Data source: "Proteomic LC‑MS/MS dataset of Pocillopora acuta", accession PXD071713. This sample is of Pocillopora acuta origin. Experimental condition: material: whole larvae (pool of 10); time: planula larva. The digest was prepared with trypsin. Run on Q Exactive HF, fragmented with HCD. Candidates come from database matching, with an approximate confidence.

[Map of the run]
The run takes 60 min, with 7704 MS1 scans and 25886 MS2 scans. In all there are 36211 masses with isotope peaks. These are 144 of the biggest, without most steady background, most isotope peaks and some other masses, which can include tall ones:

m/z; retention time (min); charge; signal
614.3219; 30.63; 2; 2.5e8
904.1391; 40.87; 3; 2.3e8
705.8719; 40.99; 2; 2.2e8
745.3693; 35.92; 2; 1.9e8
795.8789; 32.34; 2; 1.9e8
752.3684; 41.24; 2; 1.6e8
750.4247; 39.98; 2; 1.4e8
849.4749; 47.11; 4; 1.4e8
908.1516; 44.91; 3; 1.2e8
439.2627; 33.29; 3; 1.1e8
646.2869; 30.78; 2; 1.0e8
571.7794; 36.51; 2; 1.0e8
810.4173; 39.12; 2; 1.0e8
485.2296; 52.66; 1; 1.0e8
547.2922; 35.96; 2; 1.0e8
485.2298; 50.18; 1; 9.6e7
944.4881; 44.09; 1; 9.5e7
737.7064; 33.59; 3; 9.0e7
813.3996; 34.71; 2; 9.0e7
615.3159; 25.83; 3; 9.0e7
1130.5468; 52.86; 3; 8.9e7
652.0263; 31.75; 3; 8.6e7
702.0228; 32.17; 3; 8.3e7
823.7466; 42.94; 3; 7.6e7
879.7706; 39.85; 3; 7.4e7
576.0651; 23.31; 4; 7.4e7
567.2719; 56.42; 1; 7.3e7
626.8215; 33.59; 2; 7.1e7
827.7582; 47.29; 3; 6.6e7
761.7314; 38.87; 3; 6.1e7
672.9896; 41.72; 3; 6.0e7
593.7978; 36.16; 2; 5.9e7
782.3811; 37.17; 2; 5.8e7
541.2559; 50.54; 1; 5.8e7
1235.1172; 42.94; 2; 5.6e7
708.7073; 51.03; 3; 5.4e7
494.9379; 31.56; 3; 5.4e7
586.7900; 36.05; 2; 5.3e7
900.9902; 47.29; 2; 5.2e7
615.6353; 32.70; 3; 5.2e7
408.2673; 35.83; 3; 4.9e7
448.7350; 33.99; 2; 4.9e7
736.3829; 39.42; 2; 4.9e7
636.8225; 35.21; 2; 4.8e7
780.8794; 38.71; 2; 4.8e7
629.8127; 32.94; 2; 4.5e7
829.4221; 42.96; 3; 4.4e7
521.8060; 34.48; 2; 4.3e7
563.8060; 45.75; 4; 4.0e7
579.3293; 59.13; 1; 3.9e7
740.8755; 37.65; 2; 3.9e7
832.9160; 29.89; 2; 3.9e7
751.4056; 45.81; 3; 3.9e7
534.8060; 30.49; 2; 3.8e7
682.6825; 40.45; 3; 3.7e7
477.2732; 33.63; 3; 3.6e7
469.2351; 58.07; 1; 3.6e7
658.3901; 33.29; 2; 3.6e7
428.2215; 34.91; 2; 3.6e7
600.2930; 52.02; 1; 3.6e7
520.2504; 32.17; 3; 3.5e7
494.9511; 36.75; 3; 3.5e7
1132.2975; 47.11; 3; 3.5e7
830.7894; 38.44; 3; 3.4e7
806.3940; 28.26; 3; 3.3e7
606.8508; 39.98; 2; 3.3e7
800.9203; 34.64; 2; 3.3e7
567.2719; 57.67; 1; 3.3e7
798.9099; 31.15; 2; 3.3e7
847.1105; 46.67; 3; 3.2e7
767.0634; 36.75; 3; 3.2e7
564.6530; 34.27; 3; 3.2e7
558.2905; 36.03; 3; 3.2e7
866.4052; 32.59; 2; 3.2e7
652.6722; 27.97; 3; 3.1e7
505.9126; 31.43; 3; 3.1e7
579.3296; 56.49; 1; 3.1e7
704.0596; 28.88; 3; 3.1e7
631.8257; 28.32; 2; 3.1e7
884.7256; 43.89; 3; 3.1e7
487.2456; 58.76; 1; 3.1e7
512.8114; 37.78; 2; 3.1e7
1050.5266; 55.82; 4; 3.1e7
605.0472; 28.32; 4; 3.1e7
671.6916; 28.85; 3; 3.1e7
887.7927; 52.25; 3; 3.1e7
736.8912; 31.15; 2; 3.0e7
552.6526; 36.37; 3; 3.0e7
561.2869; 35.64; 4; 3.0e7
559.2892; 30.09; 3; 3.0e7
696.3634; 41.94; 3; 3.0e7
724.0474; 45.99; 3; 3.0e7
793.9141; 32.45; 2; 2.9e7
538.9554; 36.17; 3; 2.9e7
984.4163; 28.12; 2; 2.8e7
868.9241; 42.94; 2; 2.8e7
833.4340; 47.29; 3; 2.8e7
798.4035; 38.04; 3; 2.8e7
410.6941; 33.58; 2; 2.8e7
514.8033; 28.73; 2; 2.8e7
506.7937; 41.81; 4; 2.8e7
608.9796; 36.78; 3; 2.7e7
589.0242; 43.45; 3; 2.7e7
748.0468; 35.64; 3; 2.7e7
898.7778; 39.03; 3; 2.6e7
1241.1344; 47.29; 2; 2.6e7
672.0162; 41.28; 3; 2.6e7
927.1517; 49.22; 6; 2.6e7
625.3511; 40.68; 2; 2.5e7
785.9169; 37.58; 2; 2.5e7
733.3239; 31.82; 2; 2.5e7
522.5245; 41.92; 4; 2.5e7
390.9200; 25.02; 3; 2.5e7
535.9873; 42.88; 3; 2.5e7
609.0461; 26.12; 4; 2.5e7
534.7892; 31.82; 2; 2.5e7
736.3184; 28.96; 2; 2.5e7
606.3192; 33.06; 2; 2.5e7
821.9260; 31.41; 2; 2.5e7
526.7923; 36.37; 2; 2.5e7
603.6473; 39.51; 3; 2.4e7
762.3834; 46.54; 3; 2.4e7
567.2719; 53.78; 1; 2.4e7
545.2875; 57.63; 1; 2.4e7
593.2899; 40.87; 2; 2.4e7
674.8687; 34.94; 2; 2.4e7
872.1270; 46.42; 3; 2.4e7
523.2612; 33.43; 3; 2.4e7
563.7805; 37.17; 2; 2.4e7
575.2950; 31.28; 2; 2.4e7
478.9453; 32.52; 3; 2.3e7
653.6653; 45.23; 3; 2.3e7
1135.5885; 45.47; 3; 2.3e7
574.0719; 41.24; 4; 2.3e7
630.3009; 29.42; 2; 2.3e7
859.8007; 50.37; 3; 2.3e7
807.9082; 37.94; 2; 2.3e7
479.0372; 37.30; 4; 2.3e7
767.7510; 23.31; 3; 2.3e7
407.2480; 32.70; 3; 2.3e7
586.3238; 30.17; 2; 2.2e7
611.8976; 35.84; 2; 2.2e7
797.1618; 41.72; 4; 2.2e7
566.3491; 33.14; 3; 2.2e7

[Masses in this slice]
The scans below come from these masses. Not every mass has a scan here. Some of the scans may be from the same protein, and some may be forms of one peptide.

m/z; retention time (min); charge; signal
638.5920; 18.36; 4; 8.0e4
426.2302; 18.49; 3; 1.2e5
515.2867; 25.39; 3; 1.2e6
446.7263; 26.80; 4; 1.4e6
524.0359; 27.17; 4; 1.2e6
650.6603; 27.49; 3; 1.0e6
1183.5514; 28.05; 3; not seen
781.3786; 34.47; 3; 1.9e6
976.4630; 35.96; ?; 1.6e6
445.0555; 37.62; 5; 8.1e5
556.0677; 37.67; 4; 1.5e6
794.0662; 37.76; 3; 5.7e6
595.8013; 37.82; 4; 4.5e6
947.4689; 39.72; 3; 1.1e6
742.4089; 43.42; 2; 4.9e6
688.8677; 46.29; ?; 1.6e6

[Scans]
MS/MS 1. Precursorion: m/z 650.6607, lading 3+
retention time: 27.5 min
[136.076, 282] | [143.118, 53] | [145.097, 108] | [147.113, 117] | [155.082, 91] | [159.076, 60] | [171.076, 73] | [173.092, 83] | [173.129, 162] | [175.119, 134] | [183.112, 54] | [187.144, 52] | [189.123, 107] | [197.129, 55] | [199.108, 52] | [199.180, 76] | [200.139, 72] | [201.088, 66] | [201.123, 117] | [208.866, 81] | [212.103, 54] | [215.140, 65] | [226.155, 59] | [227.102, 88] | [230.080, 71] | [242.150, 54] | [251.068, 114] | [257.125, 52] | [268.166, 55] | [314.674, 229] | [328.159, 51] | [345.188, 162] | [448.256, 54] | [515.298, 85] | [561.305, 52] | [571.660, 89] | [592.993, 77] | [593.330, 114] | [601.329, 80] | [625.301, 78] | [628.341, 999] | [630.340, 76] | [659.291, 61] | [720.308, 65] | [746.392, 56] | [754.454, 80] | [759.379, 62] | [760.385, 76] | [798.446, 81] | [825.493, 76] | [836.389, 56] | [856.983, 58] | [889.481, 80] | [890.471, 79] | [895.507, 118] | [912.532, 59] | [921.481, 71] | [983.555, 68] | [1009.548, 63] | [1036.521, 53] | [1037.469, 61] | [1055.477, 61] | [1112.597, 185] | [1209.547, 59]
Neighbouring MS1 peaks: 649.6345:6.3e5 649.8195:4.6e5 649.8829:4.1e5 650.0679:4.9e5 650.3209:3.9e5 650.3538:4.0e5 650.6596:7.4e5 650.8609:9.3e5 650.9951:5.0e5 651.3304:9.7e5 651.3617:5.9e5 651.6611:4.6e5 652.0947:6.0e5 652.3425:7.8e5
Interpretation: GAIGASGGSGPEGGPGLP[Oxidation]GLP[Oxidation]GR
ID confidence: possible, 40%
Close rivals: none found
Ions assigned:
ion	m/z
y1	175.119
y3	345.188
y5	515.298
y6	628.341
y6++	314.674
y8	798.446
y9	895.507
y9++	448.256
y11	1009.548
b3	242.150
b14	1055.477
b16	1209.547
y3-NH3	328.159
b14-H2O	1037.469
internal-GGP	212.103
internal-PGL	268.166

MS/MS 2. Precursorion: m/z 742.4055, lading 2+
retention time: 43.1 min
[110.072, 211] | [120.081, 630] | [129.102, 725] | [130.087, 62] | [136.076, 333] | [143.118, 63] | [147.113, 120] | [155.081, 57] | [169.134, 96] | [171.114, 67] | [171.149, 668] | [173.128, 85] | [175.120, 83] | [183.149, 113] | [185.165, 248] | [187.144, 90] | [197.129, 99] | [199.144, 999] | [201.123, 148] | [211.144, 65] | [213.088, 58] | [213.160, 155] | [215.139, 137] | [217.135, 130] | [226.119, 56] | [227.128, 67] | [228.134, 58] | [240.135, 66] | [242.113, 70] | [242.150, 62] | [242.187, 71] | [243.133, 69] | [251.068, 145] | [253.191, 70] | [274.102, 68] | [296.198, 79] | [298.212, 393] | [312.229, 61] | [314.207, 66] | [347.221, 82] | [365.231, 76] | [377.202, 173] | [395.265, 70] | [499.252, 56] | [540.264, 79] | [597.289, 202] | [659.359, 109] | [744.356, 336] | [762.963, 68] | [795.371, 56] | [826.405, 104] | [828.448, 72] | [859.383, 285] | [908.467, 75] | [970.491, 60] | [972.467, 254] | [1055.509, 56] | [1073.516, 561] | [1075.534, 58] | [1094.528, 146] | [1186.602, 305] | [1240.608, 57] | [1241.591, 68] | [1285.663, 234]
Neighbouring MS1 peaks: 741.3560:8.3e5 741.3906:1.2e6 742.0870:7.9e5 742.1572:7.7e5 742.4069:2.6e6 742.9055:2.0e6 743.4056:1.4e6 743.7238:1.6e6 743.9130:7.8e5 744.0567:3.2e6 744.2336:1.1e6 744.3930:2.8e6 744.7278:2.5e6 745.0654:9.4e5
Interpretation: VVVLTLDFGYTEK
ID confidence: confident, 99%
Close rivals: none found
Ions assigned:
ion	m/z
y1	147.113
y3	377.202
y4	540.264
y5	597.289
y6	744.356
y7	859.383
y8	972.467
y9	1073.516
y10	1186.602
y11	1285.663
b2	199.144
b3	298.212
y1-H2O	129.102
y1-NH3	130.087
y9-H2O	1055.509
a2	171.149
internal-VL-CO	185.165
internal-LT-CO	187.144
internal-LT-H2O	197.129
internal-VL	213.160
internal-LT	215.139
internal-VLT-H2O	296.198
internal-VVL	312.229
internal-VLT	314.207
F immonium	120.081
Y immonium	136.076

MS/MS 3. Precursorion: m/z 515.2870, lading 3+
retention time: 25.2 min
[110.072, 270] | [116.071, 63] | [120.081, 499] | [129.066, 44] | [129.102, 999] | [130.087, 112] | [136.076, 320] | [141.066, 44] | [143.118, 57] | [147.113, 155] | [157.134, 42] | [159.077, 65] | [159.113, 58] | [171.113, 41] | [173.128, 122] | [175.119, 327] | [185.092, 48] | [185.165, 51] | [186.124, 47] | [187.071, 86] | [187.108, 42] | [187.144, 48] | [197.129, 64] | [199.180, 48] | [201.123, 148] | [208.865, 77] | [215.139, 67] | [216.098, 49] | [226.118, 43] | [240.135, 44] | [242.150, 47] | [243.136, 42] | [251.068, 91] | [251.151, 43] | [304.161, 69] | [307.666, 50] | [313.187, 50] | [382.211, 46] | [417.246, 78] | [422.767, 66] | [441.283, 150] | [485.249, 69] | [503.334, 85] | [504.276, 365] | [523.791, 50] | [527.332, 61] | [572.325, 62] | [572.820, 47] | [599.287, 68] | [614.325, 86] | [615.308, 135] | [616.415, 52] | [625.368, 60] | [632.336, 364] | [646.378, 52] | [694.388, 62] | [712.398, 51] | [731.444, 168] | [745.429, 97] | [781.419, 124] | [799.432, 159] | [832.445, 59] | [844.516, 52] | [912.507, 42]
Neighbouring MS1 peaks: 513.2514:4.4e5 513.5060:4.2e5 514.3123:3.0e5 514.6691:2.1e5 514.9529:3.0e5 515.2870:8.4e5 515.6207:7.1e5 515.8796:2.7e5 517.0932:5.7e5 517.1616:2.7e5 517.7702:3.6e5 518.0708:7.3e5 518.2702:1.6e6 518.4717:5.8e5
Interpretation: KAQLPSSSLQSLER
ID confidence: confident, 99%
Close rivals: none found
Ions assigned:
ion	m/z
y1	175.119
y2	304.161
y3	417.246
y4	504.276
y5	632.336
y6	745.429
y7	832.445
b4	441.283
b6	625.368
b6++	313.187
b7	712.398
b8	799.432
b9	912.507
y5-H2O	614.325
y5-NH3	615.308
y5-H2O++	307.666
b7-H2O	694.388
b8-H2O	781.419

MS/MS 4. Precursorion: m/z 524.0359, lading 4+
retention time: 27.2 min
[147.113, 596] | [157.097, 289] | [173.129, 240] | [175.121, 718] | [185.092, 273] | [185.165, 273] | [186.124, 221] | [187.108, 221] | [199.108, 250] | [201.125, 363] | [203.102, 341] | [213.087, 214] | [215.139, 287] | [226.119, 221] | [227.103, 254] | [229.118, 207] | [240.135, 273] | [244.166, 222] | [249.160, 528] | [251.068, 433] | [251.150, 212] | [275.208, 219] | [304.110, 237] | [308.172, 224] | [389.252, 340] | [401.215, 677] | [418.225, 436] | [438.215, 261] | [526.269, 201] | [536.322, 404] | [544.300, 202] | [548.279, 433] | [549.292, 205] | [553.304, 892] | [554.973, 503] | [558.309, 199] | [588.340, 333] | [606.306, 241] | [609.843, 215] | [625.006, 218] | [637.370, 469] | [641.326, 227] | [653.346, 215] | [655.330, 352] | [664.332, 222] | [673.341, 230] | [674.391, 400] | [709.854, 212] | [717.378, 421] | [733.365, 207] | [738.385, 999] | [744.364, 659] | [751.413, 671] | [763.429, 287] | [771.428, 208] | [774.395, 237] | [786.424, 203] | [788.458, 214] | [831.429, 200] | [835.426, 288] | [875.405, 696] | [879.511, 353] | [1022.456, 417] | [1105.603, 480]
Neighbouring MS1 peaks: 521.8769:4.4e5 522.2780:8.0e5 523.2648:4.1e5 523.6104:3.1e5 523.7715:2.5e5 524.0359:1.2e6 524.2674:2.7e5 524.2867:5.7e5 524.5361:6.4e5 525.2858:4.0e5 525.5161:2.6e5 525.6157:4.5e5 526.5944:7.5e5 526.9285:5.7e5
Interpretation: TTEVHGLHLPEKNTFTIR
ID confidence: confident, 99%
Close rivals: none found
Ions assigned:
ion	m/z
y1	175.121
y3	389.252
y4	536.322
y5	637.370
y6	751.413
y7	879.511
y9	1105.603
y9++	553.304
y10++	609.843
y13++	763.429
y14+++	554.973
b2	203.102
b7	738.385
b8++	438.215
y3-H2O++	186.124
y9-H2O++	544.300
b2-H2O	185.092
internal-HGL	308.172

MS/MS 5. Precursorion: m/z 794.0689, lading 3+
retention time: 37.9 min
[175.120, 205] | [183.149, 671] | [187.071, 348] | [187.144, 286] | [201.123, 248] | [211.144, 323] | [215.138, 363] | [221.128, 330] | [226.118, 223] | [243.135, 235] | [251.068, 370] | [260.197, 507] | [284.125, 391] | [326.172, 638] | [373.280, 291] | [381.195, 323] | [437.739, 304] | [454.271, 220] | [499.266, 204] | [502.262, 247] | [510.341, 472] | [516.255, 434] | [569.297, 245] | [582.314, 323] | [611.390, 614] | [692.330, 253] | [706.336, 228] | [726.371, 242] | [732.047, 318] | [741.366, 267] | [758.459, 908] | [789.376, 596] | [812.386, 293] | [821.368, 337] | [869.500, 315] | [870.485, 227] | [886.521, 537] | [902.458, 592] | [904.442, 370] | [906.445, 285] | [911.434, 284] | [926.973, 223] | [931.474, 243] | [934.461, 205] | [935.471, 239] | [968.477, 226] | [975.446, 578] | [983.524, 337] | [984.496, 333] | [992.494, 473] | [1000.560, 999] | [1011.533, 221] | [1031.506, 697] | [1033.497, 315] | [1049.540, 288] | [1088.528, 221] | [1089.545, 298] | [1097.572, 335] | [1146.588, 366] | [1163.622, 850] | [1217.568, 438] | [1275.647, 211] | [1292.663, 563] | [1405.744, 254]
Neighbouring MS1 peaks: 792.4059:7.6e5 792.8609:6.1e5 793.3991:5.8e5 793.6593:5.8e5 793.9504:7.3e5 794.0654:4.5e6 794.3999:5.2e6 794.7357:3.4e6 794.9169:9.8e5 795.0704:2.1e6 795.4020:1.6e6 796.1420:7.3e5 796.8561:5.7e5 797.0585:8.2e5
Interpretation: DAPIDKDGYLEYNQFTHILK
ID confidence: confident, 99%
Close rivals: none found
Ions assigned:
ion	m/z
y2	260.197
y3	373.280
y3++	187.144
y4	510.341
y5	611.390
y6	758.459
y7	886.521
y8	1000.560
y9	1163.622
y9++	582.314
y10	1292.663
y11	1405.744
y16++	992.494
y18++	1097.572
y18+++	732.047
b2	187.071
b3	284.125
b8	812.386
b9	975.446
b10	1088.528
b11	1217.568
y8-NH3	983.524
y9-NH3	1146.588
y10-NH3	1275.647
internal-PI-CO	183.149
internal-PI	211.144
internal-LE-CO	215.138
internal-LE	243.135
internal-PID	326.172
internal-FTHI	499.266
internal-PIDKD	569.297

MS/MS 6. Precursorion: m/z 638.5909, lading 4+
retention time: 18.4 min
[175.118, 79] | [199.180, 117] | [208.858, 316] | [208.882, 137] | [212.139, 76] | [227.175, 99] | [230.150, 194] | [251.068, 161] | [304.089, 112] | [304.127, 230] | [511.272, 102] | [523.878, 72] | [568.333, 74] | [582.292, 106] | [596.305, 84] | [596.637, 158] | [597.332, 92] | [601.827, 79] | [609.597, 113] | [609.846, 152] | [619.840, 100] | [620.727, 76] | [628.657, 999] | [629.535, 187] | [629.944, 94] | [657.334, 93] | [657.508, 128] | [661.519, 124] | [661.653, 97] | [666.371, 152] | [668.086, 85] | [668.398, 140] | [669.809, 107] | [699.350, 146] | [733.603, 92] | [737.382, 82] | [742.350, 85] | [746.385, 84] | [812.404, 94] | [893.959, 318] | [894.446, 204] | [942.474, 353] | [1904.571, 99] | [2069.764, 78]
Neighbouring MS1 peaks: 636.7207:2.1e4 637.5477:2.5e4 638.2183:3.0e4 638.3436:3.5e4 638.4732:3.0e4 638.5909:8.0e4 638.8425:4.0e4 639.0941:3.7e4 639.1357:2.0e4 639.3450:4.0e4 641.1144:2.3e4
Interpretation: LLTKPDPPGYRPEKFEDKQHR
ID confidence: probable, 90%
Close rivals: none found
Ions assigned:
ion	m/z
y1	175.118
y4	568.333
y6	812.404
y10++	657.334
y14++	893.959
y14+++	596.305
y15++	942.474
y15+++	628.657
y17+++	699.350
b2	227.175
b6	668.398
a2	199.180
internal-TK-H2O	212.139
internal-TK	230.150
y14+++ isotope	596.637

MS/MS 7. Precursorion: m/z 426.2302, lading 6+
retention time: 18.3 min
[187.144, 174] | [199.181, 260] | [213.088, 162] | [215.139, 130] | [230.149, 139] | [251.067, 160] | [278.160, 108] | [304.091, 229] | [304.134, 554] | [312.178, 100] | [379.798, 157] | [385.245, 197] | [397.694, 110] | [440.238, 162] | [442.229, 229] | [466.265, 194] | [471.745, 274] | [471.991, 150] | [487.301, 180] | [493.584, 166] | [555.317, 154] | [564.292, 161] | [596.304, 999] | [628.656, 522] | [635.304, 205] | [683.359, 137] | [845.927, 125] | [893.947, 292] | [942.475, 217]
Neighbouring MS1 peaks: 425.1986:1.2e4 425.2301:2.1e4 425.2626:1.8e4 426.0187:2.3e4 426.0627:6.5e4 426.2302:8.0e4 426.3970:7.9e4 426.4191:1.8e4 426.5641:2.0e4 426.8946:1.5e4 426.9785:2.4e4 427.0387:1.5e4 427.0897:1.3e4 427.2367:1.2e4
Interpretation: LLTKPDPPGYRPEKFEDKQHR selected as M+1
ID confidence: probable, 85%
Close rivals: none found
Ions assigned:
ion	m/z
y2	312.178
y3	440.238
y5	683.359
y14++	893.947
y14+++	596.304
y15++	942.475
y15+++	628.656
a2	199.181
internal-LT-CO	187.144
internal-PD	213.088
internal-LT	215.139
internal-TK	230.149
internal-TKPD	442.229

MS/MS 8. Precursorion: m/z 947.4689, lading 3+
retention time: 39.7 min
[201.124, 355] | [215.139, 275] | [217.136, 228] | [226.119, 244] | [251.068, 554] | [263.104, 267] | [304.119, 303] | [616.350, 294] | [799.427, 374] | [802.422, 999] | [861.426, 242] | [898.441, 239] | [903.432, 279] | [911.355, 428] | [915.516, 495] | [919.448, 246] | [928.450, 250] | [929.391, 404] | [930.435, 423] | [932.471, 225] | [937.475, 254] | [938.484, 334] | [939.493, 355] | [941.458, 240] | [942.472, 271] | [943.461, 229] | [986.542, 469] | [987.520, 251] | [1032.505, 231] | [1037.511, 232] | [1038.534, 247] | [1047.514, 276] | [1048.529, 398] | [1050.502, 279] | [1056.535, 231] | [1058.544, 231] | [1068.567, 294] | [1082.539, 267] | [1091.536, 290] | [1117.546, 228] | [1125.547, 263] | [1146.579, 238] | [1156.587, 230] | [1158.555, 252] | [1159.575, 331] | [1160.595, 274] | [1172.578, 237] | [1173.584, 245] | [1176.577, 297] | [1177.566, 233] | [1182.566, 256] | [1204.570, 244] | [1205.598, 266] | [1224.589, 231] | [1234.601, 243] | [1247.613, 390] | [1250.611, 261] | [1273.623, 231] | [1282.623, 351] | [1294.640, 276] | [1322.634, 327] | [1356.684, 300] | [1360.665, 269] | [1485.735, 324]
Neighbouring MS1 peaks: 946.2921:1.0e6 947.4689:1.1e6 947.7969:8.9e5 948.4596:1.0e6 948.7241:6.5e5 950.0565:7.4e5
Interpretation: FKNSIDAEDTTEKLAQSYAQYFAAK selected as M+1
ID confidence: probable, 85%
Close rivals: none found
Ions assigned:
ion	m/z
y9	1048.529
y10	1176.577
y11	1247.613
y18++	1032.505
y20++	1125.547
y23++	1282.623
y2-NH3	201.124
y10-H2O	1158.555
y21-NH3++	1173.584
y23-H2O++	1273.623
b11-H2O	1204.570
precursor-NH3+++	941.458

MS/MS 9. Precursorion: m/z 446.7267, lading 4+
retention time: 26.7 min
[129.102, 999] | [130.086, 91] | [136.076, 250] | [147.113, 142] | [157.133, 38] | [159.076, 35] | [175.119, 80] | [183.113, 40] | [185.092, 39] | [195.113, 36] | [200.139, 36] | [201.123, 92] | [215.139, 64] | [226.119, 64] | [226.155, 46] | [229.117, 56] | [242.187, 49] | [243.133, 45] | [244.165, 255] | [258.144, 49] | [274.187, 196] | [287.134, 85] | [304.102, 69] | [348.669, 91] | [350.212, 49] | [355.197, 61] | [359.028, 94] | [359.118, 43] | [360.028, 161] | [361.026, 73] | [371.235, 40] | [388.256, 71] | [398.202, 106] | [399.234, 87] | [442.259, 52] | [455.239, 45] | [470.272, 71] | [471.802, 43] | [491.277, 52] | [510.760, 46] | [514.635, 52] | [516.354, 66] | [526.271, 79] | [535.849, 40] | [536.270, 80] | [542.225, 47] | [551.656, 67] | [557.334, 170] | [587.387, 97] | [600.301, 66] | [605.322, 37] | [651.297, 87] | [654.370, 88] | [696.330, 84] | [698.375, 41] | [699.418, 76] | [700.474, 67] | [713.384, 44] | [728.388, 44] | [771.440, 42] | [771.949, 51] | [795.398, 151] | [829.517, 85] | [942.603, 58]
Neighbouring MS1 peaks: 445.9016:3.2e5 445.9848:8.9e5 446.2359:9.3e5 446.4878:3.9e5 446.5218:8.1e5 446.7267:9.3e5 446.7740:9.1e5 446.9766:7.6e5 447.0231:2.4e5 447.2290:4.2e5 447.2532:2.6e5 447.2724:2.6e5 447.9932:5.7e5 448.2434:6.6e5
Interpretation: KSDDIHVPQLDYEPK
ID confidence: confident, 99%
Close rivals: none found
Ions assigned:
ion	m/z
y1	147.113
y2	244.165
y4	536.270
y5	651.297
b6	696.330
b6++	348.669
b7	795.398
b7++	398.202
b9++	510.760
y1-H2O	129.102
y1-NH3	130.086
y2-H2O	226.155
y3-H2O	355.197
Y immonium	136.076

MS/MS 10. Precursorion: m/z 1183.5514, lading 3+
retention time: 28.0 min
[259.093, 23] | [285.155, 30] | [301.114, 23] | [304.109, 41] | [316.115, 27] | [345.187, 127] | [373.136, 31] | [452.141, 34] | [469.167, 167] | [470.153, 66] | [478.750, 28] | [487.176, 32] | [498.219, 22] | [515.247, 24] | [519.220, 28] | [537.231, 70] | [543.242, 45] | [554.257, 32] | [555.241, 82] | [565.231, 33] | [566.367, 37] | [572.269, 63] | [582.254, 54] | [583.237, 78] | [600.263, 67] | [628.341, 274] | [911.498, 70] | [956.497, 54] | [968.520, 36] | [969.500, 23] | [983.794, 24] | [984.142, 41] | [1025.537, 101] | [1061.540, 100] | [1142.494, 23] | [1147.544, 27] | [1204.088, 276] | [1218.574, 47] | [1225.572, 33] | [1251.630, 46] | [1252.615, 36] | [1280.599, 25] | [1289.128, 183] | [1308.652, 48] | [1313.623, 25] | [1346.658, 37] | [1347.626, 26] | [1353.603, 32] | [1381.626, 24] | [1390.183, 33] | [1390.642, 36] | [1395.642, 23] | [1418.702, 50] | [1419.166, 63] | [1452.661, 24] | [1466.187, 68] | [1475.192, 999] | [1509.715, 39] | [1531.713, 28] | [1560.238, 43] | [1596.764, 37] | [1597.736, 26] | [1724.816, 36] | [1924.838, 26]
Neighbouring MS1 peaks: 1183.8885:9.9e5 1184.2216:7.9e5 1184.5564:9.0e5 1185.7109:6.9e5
Interpretation: EGENGLP[Oxidation]GSDGLP[Oxidation]GDRGAIGASGGSGPEGGP[Oxidation]GLP[Oxidation]GLP[Oxidation]GR
ID confidence: likely, 70%
Close rivals: none found
Ions assigned:
ion	m/z
y3	345.187
y6	628.341
y9	911.498
y10	968.520
y11	1025.537
y13	1251.630
y14	1308.652
y17	1509.715
y18	1596.764
y20	1724.816
y24++	1061.540
y26++	1147.544
y27++	1204.088
y29++	1289.128
y30++	1346.658
y31++	1390.183
y32++	1418.702
y33++	1475.192
y34++	1531.713
y35++	1560.238
b3	316.115
b5	487.176
b6	600.263
b12	1142.494
y29-NH3++	1280.599
y31-NH3++	1381.626
y33-H2O++	1466.187
b5-H2O	469.167
b5-NH3	470.153
b6-H2O	582.254
b6-NH3	583.237
b33-NH3++	1452.661
a6	572.269
internal-NGL	285.155
internal-GEN	301.114
internal-P[Oxidation]GSD	373.136
internal-P[Oxidation]GSDGL	543.242

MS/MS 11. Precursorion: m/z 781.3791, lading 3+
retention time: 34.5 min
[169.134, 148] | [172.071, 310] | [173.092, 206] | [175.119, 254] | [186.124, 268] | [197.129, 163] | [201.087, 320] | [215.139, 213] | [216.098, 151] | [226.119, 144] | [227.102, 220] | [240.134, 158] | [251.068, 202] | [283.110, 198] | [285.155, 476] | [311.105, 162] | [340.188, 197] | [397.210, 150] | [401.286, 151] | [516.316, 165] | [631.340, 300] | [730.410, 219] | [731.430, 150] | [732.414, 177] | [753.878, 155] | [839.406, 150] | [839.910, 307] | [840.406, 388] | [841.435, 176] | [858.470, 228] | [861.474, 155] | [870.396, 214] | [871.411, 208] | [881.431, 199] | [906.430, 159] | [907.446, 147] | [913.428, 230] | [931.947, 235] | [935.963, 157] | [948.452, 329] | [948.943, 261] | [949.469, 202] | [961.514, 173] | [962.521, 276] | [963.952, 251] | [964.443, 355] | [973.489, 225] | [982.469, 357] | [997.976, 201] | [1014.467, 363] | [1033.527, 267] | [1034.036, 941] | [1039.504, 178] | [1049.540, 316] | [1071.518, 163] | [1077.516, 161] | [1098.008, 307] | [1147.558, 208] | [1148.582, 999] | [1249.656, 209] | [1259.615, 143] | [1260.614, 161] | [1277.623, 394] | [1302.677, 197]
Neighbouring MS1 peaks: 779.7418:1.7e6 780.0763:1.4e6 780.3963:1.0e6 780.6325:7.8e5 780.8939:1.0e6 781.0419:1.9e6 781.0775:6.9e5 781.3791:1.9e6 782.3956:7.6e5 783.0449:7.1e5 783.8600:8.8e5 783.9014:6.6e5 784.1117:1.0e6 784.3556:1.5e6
Interpretation: EALTTM[Oxidation]GDRFTEDQVDDILR selected as M+1
ID confidence: probable, 90%
Close rivals: none found
Ions assigned:
ion	m/z
y1	175.119
y3	401.286
y4	516.316
y5	631.340
y6	730.410
y7	858.470
y8	973.489
y12++	753.878
y14++	839.910
y15++	913.428
y16++	963.952
y17++	1014.467
b2	201.087
y7-NH3	841.435
y15-CH4SO++	881.431
y16-CH4SO++	931.947
y17-CH4SO++	982.469
y19-NH3++	1098.008
b4-H2O	397.210
a2	173.092
y14++ isotope	840.406

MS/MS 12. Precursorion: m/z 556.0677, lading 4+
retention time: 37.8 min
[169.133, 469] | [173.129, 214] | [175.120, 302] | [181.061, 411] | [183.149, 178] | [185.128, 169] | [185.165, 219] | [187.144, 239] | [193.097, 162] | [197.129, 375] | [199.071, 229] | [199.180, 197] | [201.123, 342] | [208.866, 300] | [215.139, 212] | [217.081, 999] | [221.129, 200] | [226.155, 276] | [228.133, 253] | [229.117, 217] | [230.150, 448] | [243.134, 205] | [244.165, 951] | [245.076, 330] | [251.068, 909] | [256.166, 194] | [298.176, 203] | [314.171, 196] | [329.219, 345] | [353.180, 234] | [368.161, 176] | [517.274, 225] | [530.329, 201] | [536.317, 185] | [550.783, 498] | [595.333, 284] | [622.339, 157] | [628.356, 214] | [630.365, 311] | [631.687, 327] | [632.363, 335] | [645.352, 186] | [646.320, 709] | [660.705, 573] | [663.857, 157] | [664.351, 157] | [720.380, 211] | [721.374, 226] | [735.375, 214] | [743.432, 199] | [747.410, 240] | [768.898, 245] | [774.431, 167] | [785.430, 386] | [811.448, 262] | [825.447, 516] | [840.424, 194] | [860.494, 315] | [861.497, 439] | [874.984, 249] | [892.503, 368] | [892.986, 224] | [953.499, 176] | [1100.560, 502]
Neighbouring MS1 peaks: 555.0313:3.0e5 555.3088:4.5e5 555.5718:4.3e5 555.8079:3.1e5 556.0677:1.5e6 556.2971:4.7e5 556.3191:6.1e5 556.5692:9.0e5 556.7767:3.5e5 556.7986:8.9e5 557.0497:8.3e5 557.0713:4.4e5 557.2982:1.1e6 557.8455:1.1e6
Interpretation: TKVPTFHFQDSLPRLPIPK
ID confidence: probable, 90%
Close rivals: none found
Ions assigned:
ion	m/z
y2	244.165
y11++	632.363
y13++	774.431
y16+++	631.687
b2	230.150
b3	329.219
b7	811.448
b16+++	622.339
y2-H2O	226.155

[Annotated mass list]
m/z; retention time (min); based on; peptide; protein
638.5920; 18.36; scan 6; LLTKPDPPGYRPEKFEDKQHR; Glutamate dehydrogenase (A0AAU9XI74)
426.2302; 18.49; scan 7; LLTKPDPPGYRPEKFEDKQHR selected as M+1; Glutamate dehydrogenase (A0AAU9XI74)
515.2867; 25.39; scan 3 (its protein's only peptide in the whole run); KAQLPSSSLQSLER; AIMP2 thioredoxin-like domain-containing protein (A0A3M6ULZ2) (rests on one peptide)
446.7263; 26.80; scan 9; KSDDIHVPQLDYEPK; Uncharacterized protein (A0A3M6TVH5)
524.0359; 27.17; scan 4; TTEVHGLHLPEKNTFTIR; Uncharacterized protein (A0A3M6TVH5)
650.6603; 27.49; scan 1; GAIGASGGSGPEGGPGLP[Oxidation]GLP[Oxidation]GR (only a guess); Fibrillar collagen NC1 domain-containing protein (A0A3M6URR0), if the peptide is right
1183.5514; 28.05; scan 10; EGENGLP[Oxidation]GSDGLP[Oxidation]GDRGAIGASGGSGPEGGP[Oxidation]GLP[Oxidation]GLP[Oxidation]GR (uncertain); Fibrillar collagen NC1 domain-containing protein (A0A3M6URR0), if the peptide is right
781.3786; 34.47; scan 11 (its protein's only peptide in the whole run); EALTTM[Oxidation]GDRFTEDQVDDILR selected as M+1; EF-hand domain-containing protein (A0A3M6UDL2) (rests on one peptide)
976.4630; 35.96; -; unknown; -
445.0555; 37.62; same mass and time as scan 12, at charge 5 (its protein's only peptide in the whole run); TKVPTFHFQDSLPRLPIPK; Choline/carnitine acyltransferase domain-containing protein (A0AAU9XQX1) (rests on one peptide)
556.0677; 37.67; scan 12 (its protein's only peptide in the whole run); TKVPTFHFQDSLPRLPIPK; Choline/carnitine acyltransferase domain-containing protein (A0AAU9XQX1) (rests on one peptide)
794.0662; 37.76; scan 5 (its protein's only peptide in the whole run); DAPIDKDGYLEYNQFTHILK; EF-hand domain-containing protein (A0A3M6UDL2) (rests on one peptide)
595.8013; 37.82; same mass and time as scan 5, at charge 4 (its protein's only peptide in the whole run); DAPIDKDGYLEYNQFTHILK; EF-hand domain-containing protein (A0A3M6UDL2) (rests on one peptide)
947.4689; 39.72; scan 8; FKNSIDAEDTTEKLAQSYAQYFAAK selected as M+1; Uncharacterized protein (A0A3M6TVH5)
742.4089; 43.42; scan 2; VVVLTLDFGYTEK; Uncharacterized protein (A0A3M6TVH5)
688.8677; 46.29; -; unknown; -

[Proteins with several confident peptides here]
- Scans 2, 4, 8 and 9: 4 peptides of Uncharacterized protein (pdam_00015710, A0A3M6TVH5, Pocillopora damicornis). These scans cover residues 27-44, 273-300 and 305-329 of its 336 residues.
- Scans 5 and 11: 2 peptides of EF-hand domain-containing protein (pdam_00011652, A0A3M6UDL2, Pocillopora damicornis). These scans cover residues 125-164 of its 191 residues.